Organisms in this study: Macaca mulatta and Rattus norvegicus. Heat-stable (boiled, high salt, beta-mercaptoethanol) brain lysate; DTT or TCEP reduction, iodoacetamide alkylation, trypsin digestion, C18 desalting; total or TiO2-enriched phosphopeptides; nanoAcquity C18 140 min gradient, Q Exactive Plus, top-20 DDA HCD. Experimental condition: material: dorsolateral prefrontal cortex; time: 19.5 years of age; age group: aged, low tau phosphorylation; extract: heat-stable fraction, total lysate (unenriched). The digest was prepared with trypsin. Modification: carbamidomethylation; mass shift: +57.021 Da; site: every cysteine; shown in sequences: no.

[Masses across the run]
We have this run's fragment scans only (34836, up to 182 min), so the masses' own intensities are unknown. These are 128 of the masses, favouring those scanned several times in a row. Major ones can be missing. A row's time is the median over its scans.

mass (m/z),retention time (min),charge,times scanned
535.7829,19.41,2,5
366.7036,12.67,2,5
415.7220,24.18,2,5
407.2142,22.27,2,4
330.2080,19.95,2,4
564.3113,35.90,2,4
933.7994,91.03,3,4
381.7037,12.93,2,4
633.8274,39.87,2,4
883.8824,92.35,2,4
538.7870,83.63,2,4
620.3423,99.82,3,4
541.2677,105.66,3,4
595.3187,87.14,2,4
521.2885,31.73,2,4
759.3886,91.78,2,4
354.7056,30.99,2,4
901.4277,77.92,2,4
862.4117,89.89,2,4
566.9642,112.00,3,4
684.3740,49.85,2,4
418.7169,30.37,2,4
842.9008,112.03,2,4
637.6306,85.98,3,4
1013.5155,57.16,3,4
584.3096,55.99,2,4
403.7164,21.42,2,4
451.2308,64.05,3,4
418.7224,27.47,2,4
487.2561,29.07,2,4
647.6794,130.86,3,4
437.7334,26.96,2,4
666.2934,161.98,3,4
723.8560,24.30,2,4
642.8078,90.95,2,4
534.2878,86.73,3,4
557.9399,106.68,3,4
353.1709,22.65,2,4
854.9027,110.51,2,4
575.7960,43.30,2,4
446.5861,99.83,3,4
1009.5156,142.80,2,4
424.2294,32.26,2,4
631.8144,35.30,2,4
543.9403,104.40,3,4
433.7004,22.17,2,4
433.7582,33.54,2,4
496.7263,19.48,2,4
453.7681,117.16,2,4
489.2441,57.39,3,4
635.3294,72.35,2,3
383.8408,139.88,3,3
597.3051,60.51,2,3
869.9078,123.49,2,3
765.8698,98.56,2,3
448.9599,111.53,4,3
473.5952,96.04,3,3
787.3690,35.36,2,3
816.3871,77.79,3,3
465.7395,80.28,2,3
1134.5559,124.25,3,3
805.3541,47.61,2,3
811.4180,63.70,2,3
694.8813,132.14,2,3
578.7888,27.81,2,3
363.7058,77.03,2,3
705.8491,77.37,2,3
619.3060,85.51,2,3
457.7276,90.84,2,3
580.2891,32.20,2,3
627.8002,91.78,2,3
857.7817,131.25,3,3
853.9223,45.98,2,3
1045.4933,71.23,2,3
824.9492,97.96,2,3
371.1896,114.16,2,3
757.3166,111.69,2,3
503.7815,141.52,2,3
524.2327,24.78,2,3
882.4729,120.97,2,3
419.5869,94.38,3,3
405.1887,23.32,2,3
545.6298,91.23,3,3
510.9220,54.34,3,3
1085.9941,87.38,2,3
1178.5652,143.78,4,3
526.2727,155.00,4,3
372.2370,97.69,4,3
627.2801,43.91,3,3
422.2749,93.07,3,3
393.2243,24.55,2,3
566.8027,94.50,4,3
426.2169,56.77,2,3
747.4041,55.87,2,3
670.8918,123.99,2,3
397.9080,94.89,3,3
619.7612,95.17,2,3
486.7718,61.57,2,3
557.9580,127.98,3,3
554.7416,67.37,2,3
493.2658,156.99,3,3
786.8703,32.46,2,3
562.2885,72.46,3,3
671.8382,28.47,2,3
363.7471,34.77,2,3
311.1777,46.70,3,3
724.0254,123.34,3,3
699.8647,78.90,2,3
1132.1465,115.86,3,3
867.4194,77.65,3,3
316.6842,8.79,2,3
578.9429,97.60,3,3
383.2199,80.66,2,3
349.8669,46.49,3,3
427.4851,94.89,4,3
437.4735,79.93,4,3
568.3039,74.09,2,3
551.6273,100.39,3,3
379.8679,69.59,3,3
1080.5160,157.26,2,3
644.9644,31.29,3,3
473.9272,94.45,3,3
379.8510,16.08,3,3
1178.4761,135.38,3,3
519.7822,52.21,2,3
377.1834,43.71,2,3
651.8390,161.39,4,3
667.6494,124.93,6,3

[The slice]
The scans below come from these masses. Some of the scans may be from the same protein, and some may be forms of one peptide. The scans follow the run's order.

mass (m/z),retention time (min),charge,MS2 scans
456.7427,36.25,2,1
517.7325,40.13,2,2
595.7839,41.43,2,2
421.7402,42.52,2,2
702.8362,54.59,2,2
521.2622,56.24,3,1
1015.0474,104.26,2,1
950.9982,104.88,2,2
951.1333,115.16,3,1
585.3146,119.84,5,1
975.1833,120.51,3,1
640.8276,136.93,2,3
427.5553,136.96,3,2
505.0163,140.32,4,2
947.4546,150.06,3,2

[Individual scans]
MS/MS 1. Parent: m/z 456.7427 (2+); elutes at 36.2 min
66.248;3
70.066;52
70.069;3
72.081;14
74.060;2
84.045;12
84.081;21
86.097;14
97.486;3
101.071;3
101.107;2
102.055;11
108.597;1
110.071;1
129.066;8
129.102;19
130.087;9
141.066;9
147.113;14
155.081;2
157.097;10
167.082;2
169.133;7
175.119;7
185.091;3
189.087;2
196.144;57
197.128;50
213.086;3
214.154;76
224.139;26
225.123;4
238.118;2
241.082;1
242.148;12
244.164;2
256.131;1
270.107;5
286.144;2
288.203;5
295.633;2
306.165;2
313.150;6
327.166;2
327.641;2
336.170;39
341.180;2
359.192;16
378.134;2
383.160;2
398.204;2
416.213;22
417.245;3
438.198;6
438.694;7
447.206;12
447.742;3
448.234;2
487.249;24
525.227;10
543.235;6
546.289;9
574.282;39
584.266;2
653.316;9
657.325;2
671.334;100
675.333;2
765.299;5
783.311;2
Rank 1: QLPSAGPDK
Reliability: confident, 99%
Peak identities: 70.07 imm P | 84.05 imm Q-NH3 | 84.08 imm K-NH3 | 86.10 imm L/I | 101.07 a1 | 101.11 imm K | 129.07 internal-AG | 129.10 y1-H2O | 130.09 y1-NH3 | 147.11 y1 | 155.08 internal-GP | 157.10 internal-PS-CO | 167.08 internal-PS-H2O | 185.09 internal-PS | 213.09 internal-PD | 214.15 a2 | 224.14 b2-H2O | 225.12 b2-NH3 | 242.15 b2 | 270.11 internal-GPD | 313.15 internal-PSAG | 327.17 y7-H2O(2+) | 336.17 y7(2+) | 341.18 y3-H2O | 359.19 y3 | 398.20 y4-H2O | 416.21 y4 | 487.25 y5 | 525.23 internal-PSAGPD | 574.28 y6 | 671.33 y7

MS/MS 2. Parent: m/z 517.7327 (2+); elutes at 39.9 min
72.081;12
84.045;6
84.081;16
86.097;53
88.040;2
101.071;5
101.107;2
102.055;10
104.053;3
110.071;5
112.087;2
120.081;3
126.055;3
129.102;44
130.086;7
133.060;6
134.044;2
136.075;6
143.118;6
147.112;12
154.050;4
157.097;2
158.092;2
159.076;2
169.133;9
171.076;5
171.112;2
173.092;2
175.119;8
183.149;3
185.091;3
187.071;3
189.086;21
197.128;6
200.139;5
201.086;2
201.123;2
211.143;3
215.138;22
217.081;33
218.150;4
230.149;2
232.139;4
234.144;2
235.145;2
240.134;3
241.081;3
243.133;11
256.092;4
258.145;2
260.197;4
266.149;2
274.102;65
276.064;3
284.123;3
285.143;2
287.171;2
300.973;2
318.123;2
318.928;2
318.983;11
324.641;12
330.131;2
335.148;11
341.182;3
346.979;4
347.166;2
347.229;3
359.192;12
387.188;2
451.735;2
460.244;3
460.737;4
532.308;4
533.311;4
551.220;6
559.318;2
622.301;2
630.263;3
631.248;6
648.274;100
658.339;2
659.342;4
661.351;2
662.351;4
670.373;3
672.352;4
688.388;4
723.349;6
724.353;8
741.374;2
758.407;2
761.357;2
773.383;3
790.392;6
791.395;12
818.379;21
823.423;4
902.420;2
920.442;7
Rank 1: SEGLPSECR
Reliability: confident, 99%
Peak identities: 84.05 imm E-H2O | 86.10 imm L/I | 102.06 imm E | 112.09 imm R-NH3 | 143.12 internal-GL-CO | 157.10 internal-PS-CO | 158.09 y1-NH3 | 159.08 internal-EG-CO | 171.11 internal-GL | 175.12 y1 | 183.15 internal-LP-CO | 185.09 internal-PS | 187.07 internal-EG | 189.09 a2 | 211.14 internal-LP | 217.08 b2 | 256.09 b3-H2O | 274.10 b3 | 318.12 y2-NH3 | 324.64 y5(2+) | 335.15 y2 | 359.19 a4 | 387.19 b4 | 551.22 y4 | 630.26 y5-H2O | 631.25 y5-NH3 | 648.27 y5 | 761.36 y6 | 818.38 y7
Further peaks fit a co-eluting peptide: LEEEGQSLK (2+), giving 147.11 y1 | 243.13 b2 | 260.20 y2 | 347.23 y3 | 532.31 y5 | 661.35 y6 | 790.39 y7

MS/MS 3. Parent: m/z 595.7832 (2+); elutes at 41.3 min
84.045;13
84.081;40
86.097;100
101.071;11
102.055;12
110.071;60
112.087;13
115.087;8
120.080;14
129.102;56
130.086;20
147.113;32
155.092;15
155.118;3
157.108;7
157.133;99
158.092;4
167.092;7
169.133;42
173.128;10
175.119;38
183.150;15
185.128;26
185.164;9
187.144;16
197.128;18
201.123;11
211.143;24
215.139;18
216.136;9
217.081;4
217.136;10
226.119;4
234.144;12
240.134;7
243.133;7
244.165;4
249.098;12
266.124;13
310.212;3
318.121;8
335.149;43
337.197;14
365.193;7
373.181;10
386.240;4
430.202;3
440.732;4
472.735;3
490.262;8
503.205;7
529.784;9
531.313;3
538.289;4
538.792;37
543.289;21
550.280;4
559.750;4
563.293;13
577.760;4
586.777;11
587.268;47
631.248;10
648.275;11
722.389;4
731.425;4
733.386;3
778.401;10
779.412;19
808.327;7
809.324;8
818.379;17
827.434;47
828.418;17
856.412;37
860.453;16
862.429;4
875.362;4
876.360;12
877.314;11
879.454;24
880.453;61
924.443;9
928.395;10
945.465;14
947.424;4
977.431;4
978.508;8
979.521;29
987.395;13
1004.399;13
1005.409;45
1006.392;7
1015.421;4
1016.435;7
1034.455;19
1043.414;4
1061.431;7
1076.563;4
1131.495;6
Against scan 2, the neutral mass is about 156.10 Da heavier. Shared peaks include that scan's y1, y2, y5 and y7. Moved by the same mass: that scan's b2 to 373.18 (b3 here), b3 to 430.20 (b4 here), b4 to 543.29 (b5 here).
Rank 1: RSEGLPSECR
Reliability: confident, 99%
Peak identities: 84.05 imm E-H2O | 86.10 imm L/I | 102.06 imm E | 112.09 imm R-NH3 | 157.11 y1-H2O | 158.09 y1-NH3 | 175.12 y1 | 318.12 y2-NH3 | 335.15 y2 | 373.18 b3 | 430.20 b4 | 543.29 b5 | 586.78 parent-H2O(2+) | 587.27 parent-NH3(2+) | 631.25 y5-NH3 | 648.28 y5 | 818.38 y7 | 828.42 a8 | 856.41 b8 | 947.42 y8 | 1016.44 b9 | 1034.46 y9

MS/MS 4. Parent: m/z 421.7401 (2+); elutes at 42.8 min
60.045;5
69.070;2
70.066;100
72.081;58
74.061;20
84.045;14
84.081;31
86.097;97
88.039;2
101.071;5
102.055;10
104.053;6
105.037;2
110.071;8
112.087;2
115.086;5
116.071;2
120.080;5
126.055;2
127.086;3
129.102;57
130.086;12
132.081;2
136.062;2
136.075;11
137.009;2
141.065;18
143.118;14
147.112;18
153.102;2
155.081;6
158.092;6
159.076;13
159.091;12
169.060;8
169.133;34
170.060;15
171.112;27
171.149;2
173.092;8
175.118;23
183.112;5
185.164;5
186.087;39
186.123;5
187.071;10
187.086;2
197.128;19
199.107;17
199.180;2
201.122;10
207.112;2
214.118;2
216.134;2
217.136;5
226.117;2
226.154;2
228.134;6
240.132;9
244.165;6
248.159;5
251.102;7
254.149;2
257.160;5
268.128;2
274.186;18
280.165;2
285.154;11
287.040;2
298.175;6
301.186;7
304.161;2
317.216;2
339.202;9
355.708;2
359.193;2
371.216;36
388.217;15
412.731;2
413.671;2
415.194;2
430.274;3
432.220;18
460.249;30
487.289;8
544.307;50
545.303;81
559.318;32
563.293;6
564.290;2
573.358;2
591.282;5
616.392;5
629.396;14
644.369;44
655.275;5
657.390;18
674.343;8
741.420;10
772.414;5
Rank 1: TPVLQER
Reliability: confident, 99%
Peak identities: 70.07 imm P | 72.08 imm V | 74.06 a1 | 84.05 imm E-H2O | 86.10 imm L/I | 101.07 imm Q | 102.06 imm E | 112.09 imm R-NH3 | 158.09 y1-NH3 | 169.13 internal-PV-CO | 171.11 a2 | 175.12 y1 | 197.13 internal-PV | 199.11 b2 | 280.17 b3-H2O | 298.18 b3 | 304.16 y2 | 371.22 y6(2+) | 412.73 parent-H2O(2+) | 415.19 y3-NH3 | 432.22 y3 | 545.30 y4 | 644.37 y5 | 741.42 y6

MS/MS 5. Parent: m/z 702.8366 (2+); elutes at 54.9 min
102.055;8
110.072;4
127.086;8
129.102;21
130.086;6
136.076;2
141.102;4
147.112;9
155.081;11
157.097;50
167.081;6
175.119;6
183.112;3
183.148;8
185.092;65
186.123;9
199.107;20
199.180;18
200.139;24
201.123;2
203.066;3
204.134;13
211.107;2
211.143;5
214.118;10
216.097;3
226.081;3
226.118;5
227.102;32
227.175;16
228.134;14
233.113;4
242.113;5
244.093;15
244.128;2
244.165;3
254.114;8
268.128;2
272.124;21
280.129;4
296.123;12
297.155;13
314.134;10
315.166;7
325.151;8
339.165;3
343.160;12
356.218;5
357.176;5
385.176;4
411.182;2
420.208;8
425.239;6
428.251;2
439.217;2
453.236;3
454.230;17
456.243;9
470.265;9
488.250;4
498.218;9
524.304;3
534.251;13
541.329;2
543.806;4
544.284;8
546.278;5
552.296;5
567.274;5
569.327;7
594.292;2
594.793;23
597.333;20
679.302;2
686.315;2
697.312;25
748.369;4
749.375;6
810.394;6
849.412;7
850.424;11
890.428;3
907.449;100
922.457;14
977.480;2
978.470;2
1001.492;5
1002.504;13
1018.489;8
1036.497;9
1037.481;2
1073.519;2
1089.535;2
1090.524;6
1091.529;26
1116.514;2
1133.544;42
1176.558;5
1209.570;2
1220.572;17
Rank 1: SPSPEPIYNSEGK
Reliability: confident, 99%
Peak identities: 102.06 imm E | 129.10 y1-H2O | 130.09 y1-NH3 | 136.08 imm Y | 147.11 y1 | 157.10 a2 | 167.08 b2-H2O | 183.15 internal-PI-CO | 185.09 b2 | 186.12 y2-H2O | 199.11 internal-PE-CO | 204.13 y2 | 211.14 internal-PI | 227.10 internal-PE | 244.13 a3 | 254.11 b3-H2O | 272.12 b3 | 296.12 internal-SPE-H2O | 314.13 internal-SPE | 315.17 y3-H2O | 420.21 y4 | 454.23 y8(2+) | 488.25 internal-PIYN | 498.22 b5 | 534.25 y5 | 567.27 y10(2+) | 679.30 y6-H2O | 697.31 y6 | 810.39 y7 | 890.43 y8-NH3 | 907.45 y8 | 1018.49 y9-H2O | 1036.50 y9 | 1116.51 y10-NH3 | 1133.54 y10 | 1220.57 y11

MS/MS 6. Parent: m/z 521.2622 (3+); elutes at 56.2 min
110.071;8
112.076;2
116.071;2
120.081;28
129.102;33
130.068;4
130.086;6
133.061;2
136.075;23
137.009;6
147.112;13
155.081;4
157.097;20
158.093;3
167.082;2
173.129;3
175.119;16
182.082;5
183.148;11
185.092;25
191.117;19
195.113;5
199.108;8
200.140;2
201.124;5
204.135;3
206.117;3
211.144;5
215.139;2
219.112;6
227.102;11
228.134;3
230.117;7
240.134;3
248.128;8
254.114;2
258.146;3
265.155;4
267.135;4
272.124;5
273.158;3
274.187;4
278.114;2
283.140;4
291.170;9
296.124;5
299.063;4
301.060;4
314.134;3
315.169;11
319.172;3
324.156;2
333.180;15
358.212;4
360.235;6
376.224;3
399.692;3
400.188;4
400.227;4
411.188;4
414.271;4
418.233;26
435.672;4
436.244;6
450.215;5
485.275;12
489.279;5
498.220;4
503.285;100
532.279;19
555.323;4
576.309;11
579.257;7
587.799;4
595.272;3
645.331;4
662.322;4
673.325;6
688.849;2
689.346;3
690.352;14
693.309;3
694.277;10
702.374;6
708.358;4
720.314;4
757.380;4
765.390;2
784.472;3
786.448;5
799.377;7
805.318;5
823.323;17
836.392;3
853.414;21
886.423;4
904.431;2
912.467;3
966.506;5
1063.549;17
Rank 1: SPSPEPIYNSEGKR selected as M+1
Reliability: confident, 99%
Peak identities: 136.08 imm Y | 157.10 a2 | 158.09 y1-NH3 | 167.08 b2-H2O | 175.12 y1 | 185.09 b2 | 254.11 b3-H2O | 272.12 b3 | 296.12 internal-SPE-H2O | 314.13 internal-SPE | 324.16 internal-PEP | 360.24 y3 | 411.19 internal-PSPE | 489.28 y4 | 498.22 b5 | 532.28 y9(2+) | 576.31 y5 | 587.80 y10-H2O(2+) | 595.27 b6 | 645.33 y11(2+) | 673.33 y6-NH3 | 688.85 y12(2+) | 689.35 y12(2+) isotope | 690.35 y6 | 708.36 b7 | 836.39 y7-NH3 | 853.41 y7 | 966.51 y8 | 1063.55 y9

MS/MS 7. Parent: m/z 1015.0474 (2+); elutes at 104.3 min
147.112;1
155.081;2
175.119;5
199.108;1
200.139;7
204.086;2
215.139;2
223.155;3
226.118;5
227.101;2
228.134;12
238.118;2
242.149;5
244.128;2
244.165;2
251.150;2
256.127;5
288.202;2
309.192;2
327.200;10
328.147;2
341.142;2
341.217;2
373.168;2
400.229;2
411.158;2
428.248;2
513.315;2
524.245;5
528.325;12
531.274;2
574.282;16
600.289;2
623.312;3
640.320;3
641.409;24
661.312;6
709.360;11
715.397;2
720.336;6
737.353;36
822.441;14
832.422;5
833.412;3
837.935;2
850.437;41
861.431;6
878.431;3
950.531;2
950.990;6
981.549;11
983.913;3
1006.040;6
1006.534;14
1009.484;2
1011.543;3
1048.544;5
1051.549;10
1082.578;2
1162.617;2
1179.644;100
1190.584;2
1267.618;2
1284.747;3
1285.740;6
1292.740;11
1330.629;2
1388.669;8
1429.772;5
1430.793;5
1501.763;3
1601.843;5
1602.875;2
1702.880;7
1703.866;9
Rank 1: NLVTGDHIPTPQDLPQRK
Reliability: confident, 99%
Peak identities: 147.11 y1 | 199.11 internal-PT | 200.14 a2 | 223.16 internal-HI-CO | 226.12 internal-PQ | 228.13 b2 | 251.15 internal-HI | 309.19 b3-H2O | 327.20 b3 | 341.14 internal-PQD | 373.17 internal-VTGD | 411.16 internal-TGDH | 428.25 b4 | 528.33 y4 | 600.29 b6 | 641.41 y5 | 709.36 a7 | 715.40 y12(2+) | 720.34 b7-NH3 | 737.35 b7 | 822.44 a8 | 832.42 b8-H2O | 833.41 b8-NH3 | 850.44 b8 | 981.55 y8 | 1006.04 parent-H2O(2+) | 1006.53 parent-NH3(2+) | 1048.54 b10 | 1082.58 y9 | 1162.62 y10-NH3 | 1179.64 y10 | 1292.74 y11 | 1388.67 b13 | 1429.77 y12 | 1501.76 b14 | 1601.84 y14 | 1702.88 y15

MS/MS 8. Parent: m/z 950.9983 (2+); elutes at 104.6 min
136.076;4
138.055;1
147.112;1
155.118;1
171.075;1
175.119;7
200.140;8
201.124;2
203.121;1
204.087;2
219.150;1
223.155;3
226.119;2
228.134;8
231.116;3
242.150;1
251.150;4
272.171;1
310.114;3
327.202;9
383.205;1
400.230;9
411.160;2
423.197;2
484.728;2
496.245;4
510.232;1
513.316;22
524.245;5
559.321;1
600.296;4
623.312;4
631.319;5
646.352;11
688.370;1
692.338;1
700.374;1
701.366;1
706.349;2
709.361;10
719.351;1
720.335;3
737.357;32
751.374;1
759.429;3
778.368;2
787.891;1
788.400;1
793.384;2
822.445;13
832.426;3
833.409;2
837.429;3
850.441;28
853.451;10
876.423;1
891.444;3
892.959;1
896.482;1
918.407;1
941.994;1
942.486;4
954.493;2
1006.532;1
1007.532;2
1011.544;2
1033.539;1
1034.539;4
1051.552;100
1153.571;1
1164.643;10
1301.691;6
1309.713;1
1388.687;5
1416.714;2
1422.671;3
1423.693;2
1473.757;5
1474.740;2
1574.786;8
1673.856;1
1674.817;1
Against scan 7, this peptide measures about 128.10 Da lighter. Recurring here: scan 7's b2, b3, b6, b7, b8 and b13. Shifted by that mass: that scan's y4 to 400.23 (y3 here), y5 to 513.32 (y4 here), y8 to 853.45 (y7 here), y9 to 954.49 (y8 here), y10 to 1051.55 (y9 here).
Rank 1: NLVTGDHIPTPQDLPQR
Reliability: confident, 99%
Peak identities: 175.12 y1 | 200.14 a2 | 201.12 internal-VT | 223.16 internal-HI-CO | 226.12 internal-PQ | 228.13 b2 | 251.15 internal-HI | 310.11 internal-GDH | 327.20 b3 | 383.21 y3-NH3 | 400.23 y3 | 411.16 internal-TGDH | 423.20 internal-GDHI | 513.32 y4 | 600.30 b6 | 709.36 a7 | 719.35 b7-H2O | 720.34 b7-NH3 | 737.36 b7 | 787.89 y14(2+) | 788.40 y14(2+) isotope | 822.45 a8 | 832.43 b8-H2O | 833.41 b8-NH3 | 837.43 y15(2+) | 850.44 b8 | 853.45 y7 | 941.99 parent-H2O(2+) | 942.49 parent-NH3(2+) | 954.49 y8 | 1033.54 y9-H2O | 1051.55 y9 | 1164.64 y10 | 1301.69 y11 | 1388.69 b13 | 1416.71 y12 | 1473.76 y13 | 1574.79 y14 | 1673.86 y15

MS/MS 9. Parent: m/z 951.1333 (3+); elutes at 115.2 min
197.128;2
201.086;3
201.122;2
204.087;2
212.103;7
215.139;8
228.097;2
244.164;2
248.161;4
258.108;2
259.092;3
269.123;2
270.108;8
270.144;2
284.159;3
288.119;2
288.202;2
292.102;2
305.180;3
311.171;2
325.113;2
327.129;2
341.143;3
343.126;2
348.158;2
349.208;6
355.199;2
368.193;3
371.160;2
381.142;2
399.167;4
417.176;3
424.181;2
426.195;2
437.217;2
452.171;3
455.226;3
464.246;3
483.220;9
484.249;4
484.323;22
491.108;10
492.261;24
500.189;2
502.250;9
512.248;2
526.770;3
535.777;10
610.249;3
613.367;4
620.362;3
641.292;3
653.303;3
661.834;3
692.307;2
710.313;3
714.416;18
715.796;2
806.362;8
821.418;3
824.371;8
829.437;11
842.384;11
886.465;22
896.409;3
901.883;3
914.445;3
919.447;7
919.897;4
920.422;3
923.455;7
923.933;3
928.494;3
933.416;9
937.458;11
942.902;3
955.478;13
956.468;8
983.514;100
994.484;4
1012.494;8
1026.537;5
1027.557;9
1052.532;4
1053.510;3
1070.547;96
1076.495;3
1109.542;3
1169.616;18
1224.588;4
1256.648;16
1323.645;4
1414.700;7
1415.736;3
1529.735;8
Rank 1: TLSAEGPDALGPNVDGTSVSPGDTEPVIR
Reliability: confident, 99%
Peak identities: 197.13 b2-H2O | 201.09 internal-AE | 201.12 internal-LS | 212.10 internal-PN | 215.14 b2 | 258.11 internal-AEG | 269.12 internal-GPN | 270.11 internal-GPD | 284.16 b3-H2O | 288.12 internal-SAE | 288.20 y2 | 311.17 internal-PNV | 341.14 internal-GPDA | 355.20 b4-H2O | 368.19 internal-GPNV | 426.20 internal-PNVD | 483.22 internal-PNVDG | 484.32 y4 | 492.26 y9(2+) | 502.25 b5 | 526.77 y10-H2O(2+) | 535.78 y10(2+) | 613.37 y5 | 714.42 y6 | 824.37 b9-H2O | 829.44 y7 | 842.38 b9 | 886.47 y8 | 937.46 b10-H2O | 955.48 b10 | 983.51 y9 | 994.48 b11-H2O | 1012.49 b11 | 1052.53 y10-H2O | 1053.51 y10-NH3 | 1070.55 y10 | 1109.54 b12 | 1169.62 y11 | 1256.65 y12 | 1414.70 y14 | 1529.74 y15

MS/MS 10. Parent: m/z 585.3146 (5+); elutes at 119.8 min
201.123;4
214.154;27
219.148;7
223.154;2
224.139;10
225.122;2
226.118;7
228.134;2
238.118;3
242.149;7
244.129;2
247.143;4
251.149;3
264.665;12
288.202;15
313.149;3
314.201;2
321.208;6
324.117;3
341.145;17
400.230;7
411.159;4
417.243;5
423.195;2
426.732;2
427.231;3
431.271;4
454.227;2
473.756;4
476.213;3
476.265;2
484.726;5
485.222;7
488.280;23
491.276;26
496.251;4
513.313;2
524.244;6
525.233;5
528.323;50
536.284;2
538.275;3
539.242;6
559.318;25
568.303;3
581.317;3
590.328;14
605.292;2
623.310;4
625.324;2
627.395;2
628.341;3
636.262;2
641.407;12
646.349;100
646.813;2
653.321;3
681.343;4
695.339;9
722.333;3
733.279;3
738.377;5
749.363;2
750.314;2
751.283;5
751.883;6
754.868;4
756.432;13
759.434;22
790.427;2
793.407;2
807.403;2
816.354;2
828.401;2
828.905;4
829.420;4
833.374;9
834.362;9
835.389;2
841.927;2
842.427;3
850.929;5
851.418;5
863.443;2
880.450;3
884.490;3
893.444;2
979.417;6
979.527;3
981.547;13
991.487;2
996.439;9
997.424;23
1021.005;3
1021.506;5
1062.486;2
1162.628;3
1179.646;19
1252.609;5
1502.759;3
Compared with scan 7, this peptide measures about 893.46 Da heavier. The peaks in common include scan 7's y4, y5, y8 and y10.
Rank 1: QLPSAGPDKNLVTGDHIPTPQDLPQRK
Reliability: fairly confident, 90%
Peak identities: 214.15 a2 | 224.14 b2-H2O | 225.12 b2-NH3 | 226.12 internal-AGP | 242.15 b2 | 264.67 y4(2+) | 313.15 internal-PSAG | 321.21 y5(2+) | 341.15 internal-PQD | 411.16 internal-TGDH | 423.20 internal-GDHI | 431.27 y3 | 454.23 internal-PQDL | 491.28 y8(2+) | 496.25 b10-NH3(2+) | 525.23 internal-PSAGPD | 528.32 y4 | 536.28 b6-H2O | 539.24 internal-PTPQD | 568.30 y15(3+) | 581.32 y10-H2O(2+) | 590.33 y10(2+) | 641.41 y5 | 738.38 b15-H2O(2+) | 756.43 y6 | 790.43 y21(3+) | 807.40 b16-NH3(2+) | 863.44 b17-H2O(2+) | 884.49 y7 | 981.55 y8 | 991.49 b10-NH3 | 1162.63 y10-NH3 | 1179.65 y10

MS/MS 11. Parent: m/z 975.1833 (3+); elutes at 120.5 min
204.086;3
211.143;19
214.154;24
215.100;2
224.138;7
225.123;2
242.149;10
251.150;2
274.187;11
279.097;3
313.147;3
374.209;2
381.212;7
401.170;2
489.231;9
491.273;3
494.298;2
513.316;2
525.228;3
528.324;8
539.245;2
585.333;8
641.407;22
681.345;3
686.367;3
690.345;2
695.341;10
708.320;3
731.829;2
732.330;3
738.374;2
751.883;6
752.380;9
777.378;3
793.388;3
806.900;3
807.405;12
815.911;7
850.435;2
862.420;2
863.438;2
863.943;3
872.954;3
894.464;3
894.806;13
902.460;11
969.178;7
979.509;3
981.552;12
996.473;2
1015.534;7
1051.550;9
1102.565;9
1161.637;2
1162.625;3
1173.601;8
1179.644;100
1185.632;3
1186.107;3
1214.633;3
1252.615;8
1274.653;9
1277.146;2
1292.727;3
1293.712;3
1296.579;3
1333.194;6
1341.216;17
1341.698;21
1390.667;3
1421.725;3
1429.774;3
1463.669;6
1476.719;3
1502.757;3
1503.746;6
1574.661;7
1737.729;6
Against scan 10, the neutral mass is about 0.99 Da heavier. Shared peaks include that scan's b2, y4, y5, y8, y8(2+) and y10.
Rank 1: QLPSAGPDKN(deam)LVTGDHIPTPQDLPQRK
Reliability: leaning, 65%
Not ruled out: QLPSAGPDKNLVTGDHIPTPQDLPQRK selected as M+1 - doubtful, 5%
Deamidation and a 13C precursor both add about 1 Da.
Peak identities (top candidate): 211.14 internal-LP | 214.15 a2 | 224.14 b2-H2O | 225.12 b2-NH3 | 242.15 b2 | 251.15 internal-HI | 313.15 internal-PSAG | 491.27 y8(2+) | 525.23 internal-PSAGPD | 528.32 y4 | 539.25 internal-PTPQD | 641.41 y5 | 807.41 b16-H2O(2+) | 863.94 b17-H2O(2+) | 894.46 b9 | 969.18 parent-H2O(3+) | 981.55 y8 | 1015.53 y18(2+) | 1161.64 y10-H2O | 1162.63 y10-NH3 | 1179.64 y10 | 1292.73 y11 | 1341.70 y25(2+) | 1429.77 y12 | 1476.72 b15-H2O

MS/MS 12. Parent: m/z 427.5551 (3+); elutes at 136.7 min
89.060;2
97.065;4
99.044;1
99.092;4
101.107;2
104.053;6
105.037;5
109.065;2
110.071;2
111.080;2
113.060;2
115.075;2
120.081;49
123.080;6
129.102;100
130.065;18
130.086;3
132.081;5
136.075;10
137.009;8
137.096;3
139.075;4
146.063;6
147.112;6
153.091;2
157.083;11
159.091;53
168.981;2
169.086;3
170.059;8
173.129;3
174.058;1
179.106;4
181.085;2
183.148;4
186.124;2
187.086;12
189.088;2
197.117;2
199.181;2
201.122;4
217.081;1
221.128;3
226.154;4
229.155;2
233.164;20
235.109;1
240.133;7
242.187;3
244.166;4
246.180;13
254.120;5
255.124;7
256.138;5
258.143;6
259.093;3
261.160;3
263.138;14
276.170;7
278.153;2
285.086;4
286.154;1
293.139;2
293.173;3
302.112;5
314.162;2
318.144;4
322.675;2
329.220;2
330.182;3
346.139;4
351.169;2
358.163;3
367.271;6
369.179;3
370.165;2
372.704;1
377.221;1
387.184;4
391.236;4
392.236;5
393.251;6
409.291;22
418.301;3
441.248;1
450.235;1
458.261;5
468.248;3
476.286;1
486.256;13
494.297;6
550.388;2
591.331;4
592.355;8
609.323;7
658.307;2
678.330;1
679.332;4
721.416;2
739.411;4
Rank 1: KEEVWDTFKV
Reliability: confident, 99%
Peak identities: 101.11 a1 | 120.08 imm F | 159.09 imm W | 229.16 y2-NH3 | 240.13 b2-H2O | 246.18 y2 | 258.14 b2 | 358.16 internal-EEV | 369.18 b3-H2O | 370.17 b3-NH3 | 387.18 b3 | 393.25 y3 | 458.26 a4 | 468.25 b4-H2O | 476.29 y4-H2O | 486.26 b4 | 494.30 y4 | 609.32 y5

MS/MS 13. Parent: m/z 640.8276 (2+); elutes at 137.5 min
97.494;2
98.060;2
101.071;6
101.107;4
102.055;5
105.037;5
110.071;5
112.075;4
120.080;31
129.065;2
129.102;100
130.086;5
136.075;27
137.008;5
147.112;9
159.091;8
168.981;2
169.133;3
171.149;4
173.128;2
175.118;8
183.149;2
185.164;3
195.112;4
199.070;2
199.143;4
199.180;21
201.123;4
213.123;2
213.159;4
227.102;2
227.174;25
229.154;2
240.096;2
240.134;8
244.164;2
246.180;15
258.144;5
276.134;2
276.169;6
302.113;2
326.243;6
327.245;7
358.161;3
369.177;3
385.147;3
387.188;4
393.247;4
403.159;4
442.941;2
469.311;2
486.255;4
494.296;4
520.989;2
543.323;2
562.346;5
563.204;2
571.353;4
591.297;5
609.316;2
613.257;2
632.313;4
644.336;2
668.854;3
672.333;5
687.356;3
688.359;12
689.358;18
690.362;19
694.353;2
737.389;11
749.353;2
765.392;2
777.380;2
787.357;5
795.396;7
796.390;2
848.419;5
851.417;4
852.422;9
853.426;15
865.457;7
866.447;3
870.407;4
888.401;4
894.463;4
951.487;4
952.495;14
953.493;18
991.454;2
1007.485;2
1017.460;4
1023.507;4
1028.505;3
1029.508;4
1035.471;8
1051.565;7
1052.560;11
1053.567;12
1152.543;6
Same neutral mass as scan 12, at another charge. Shared peaks include that scan's b2, b3, b4, y2, y3, y4 and y5.
Rank 1: KEEVWDTFKV
Reliability: confident, 99%
Peak identities: 101.11 a1 | 102.06 imm E | 120.08 imm F | 159.09 imm W | 229.15 y2-NH3 | 240.13 b2-H2O | 246.18 y2 | 258.14 b2 | 358.16 internal-EEV | 369.18 b3-H2O | 385.15 internal-WDT-H2O | 387.19 b3 | 393.25 y3 | 403.16 internal-WDT | 486.26 b4 | 494.30 y4 | 609.32 y5 | 632.31 parent-NH3(2+) | 644.34 a5 | 672.33 b5 | 777.38 y6-H2O | 787.36 b6 | 795.40 y6 | 870.41 b7-H2O | 888.40 b7 | 894.46 y7 | 1017.46 b8-H2O | 1023.51 y8 | 1035.47 b8 | 1152.54 y9

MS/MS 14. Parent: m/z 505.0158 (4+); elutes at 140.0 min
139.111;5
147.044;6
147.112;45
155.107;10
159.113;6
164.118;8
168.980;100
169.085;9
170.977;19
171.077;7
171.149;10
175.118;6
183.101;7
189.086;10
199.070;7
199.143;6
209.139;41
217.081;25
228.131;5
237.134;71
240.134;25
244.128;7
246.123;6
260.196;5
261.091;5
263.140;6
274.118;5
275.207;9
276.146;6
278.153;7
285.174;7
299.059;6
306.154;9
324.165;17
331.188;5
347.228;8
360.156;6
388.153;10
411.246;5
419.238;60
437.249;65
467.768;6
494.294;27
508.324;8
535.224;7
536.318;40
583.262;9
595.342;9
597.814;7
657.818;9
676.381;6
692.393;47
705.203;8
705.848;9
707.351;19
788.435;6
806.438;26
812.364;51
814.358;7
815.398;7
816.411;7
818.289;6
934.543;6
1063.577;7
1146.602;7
Rank 1: HVSIVASEMEKNPTFSLK
Reliability: confident, 99%
Peak identities: 147.11 y1 | 189.09 internal-SE-CO | 199.07 internal-SE-H2O | 209.14 a2 | 217.08 internal-SE | 237.13 b2 | 260.20 y2 | 261.09 internal-EM | 306.15 b3-H2O | 324.17 b3 | 347.23 y3 | 419.24 b4-H2O | 437.25 b4 | 467.77 y8(2+) | 494.29 y4 | 508.32 a5 | 536.32 b5 | 595.34 y5 | 597.81 y10(2+) | 676.38 b7-H2O | 692.39 y6 | 705.85 y12(2+) | 788.44 y7-H2O | 806.44 y7 | 934.54 y8 | 1063.58 y9

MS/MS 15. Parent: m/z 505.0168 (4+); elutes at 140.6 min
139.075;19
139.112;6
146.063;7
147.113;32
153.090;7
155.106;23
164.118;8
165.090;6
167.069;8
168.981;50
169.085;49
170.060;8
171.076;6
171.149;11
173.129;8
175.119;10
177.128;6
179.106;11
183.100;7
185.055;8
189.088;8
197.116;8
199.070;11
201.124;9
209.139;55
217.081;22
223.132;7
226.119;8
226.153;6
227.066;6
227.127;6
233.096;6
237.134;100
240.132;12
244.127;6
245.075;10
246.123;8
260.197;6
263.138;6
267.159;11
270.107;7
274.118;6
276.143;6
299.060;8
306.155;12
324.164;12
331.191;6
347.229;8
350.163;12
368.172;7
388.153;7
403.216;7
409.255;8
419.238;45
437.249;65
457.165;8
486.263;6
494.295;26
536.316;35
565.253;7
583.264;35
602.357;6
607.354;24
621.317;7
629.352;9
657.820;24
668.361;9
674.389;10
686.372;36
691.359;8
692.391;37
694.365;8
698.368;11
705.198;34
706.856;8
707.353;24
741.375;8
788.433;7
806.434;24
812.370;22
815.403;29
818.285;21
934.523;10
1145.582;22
Same precursor as scan 14. Recurring here: scan 14's b5, y1, y2, y3, y4, y6, y7 and y8.
Rank 1: HVSIVASEMEKNPTFSLK
Reliability: confident, 99%
Peak identities: 147.11 y1 | 209.14 a2 | 237.13 b2 | 260.20 y2 | 306.16 b3-H2O | 324.16 b3 | 347.23 y3 | 403.22 b8-H2O(2+) | 409.26 a4 | 419.24 b4-H2O | 437.25 b4 | 494.30 y4 | 536.32 b5 | 607.35 b6 | 674.39 y6-H2O | 692.39 y6 | 741.38 y13(2+) | 788.43 y7-H2O | 806.43 y7 | 934.52 y8

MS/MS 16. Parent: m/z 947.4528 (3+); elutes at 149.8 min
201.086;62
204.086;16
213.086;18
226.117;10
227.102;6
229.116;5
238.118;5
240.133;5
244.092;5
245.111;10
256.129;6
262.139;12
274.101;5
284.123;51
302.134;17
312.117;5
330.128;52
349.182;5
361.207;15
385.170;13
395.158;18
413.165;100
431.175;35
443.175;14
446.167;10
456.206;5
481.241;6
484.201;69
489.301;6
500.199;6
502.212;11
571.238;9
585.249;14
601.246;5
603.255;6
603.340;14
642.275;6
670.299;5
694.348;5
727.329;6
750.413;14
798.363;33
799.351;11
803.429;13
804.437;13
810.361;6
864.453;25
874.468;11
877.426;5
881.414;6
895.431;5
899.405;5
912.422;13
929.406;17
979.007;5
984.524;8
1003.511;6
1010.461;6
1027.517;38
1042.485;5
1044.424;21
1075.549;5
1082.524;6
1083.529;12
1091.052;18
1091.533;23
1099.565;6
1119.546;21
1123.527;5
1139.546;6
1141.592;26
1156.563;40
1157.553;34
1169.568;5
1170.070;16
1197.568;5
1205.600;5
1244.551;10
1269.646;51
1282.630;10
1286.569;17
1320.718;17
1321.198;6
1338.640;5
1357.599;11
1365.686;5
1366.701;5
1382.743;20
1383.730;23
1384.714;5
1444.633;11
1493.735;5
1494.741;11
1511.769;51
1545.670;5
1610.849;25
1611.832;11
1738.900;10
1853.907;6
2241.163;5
Rank 1: (ac)-SAETATGPTEDQVEILEYNFNKVDK
Reliability: confident, 99%
Peak identities: 201.09 b2 | 229.12 internal-VE | 238.12 internal-TGP-H2O | 244.09 internal-DQ | 245.11 y2-NH3 | 256.13 internal-TGP | 262.14 y2 | 302.13 a3 | 312.12 b3-H2O | 330.13 b3 | 361.21 y3 | 385.17 internal-GPTE | 413.17 b4-H2O | 431.18 b4 | 443.18 internal-PTED | 484.20 b5-H2O | 489.30 y4 | 502.21 b5 | 571.24 internal-PTEDQ | 585.25 b6-H2O | 603.26 b6 | 603.34 y5 | 642.28 b7-H2O | 670.30 internal-PTEDQV | 750.41 y6 | 864.45 y7 | 1027.52 y8 | 1082.52 y18-NH3(2+) | 1119.55 y19(2+) | 1156.56 y9 | 1170.07 y20(2+) | 1205.60 y21(2+) | 1269.65 y10 | 1494.74 y12-NH3 | 1511.77 y12 | 1610.85 y13 | 1738.90 y14 | 1853.91 y15
Further peaks fit a co-eluting peptide: VDDKDKIEGVGAATSAELDMPFYEDK (3+), giving 798.36 y6 | 929.41 y7 | 1044.42 y8 | 1099.57 b10 | 1357.60 y11 | 1444.63 y12 | 1545.67 y13

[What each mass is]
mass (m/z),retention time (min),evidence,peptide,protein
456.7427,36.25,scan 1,QLPSAGPDK,ENSA
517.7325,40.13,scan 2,SEGLPSECR,HOPX
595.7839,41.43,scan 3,RSEGLPSECR,HOPX
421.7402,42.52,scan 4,TPVLQER,GPR158
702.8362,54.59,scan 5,SPSPEPIYNSEGK,SF1
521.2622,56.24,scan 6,SPSPEPIYNSEGKR selected as M+1,SF1
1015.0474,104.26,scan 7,NLVTGDHIPTPQDLPQRK,ENSA
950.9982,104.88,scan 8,NLVTGDHIPTPQDLPQR,ENSA
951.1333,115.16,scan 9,TLSAEGPDALGPNVDGTSVSPGDTEPVIR,SPECC1
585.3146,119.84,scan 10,QLPSAGPDKNLVTGDHIPTPQDLPQRK,ENSA
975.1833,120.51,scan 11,QLPSAGPDKN(deam)LVTGDHIPTPQDLPQRK (uncertain),"ENSA, if the peptide is right"
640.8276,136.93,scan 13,KEEVWDTFKV,GPR158
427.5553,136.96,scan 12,KEEVWDTFKV,GPR158
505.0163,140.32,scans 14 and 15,HVSIVASEMEKNPTFSLK,GPR158
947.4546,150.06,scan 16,(ac)-SAETATGPTEDQVEILEYNFNKVDK,HOPX

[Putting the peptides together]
- Scans 1, 7, 8 and 10: 4 peptides of Alpha-endosulfine (ENSA, A0A1D5QWW1). These scans cover residues 81-107 of its 159 residues. Scan 11 may belong here too.
- Scans 2, 3 and 16: 3 peptides of Homeodomain-only protein (HOPX, F7EU22). These scans cover residues 2-26 and 60-69 of its 73 residues.
- Scans 4, 12, 13, 14 and 15: 3 peptides of G protein-coupled receptor 158 (GPR158, F7H1N3). These scans cover residues 1028-1045, 1092-1098 and 1205-1214 of its 1214 residues.
- Scans 5 and 6: 2 peptides of Splicing factor 1 (SF1, H9EPF7). These scans cover residues 80-93 of its 639 residues.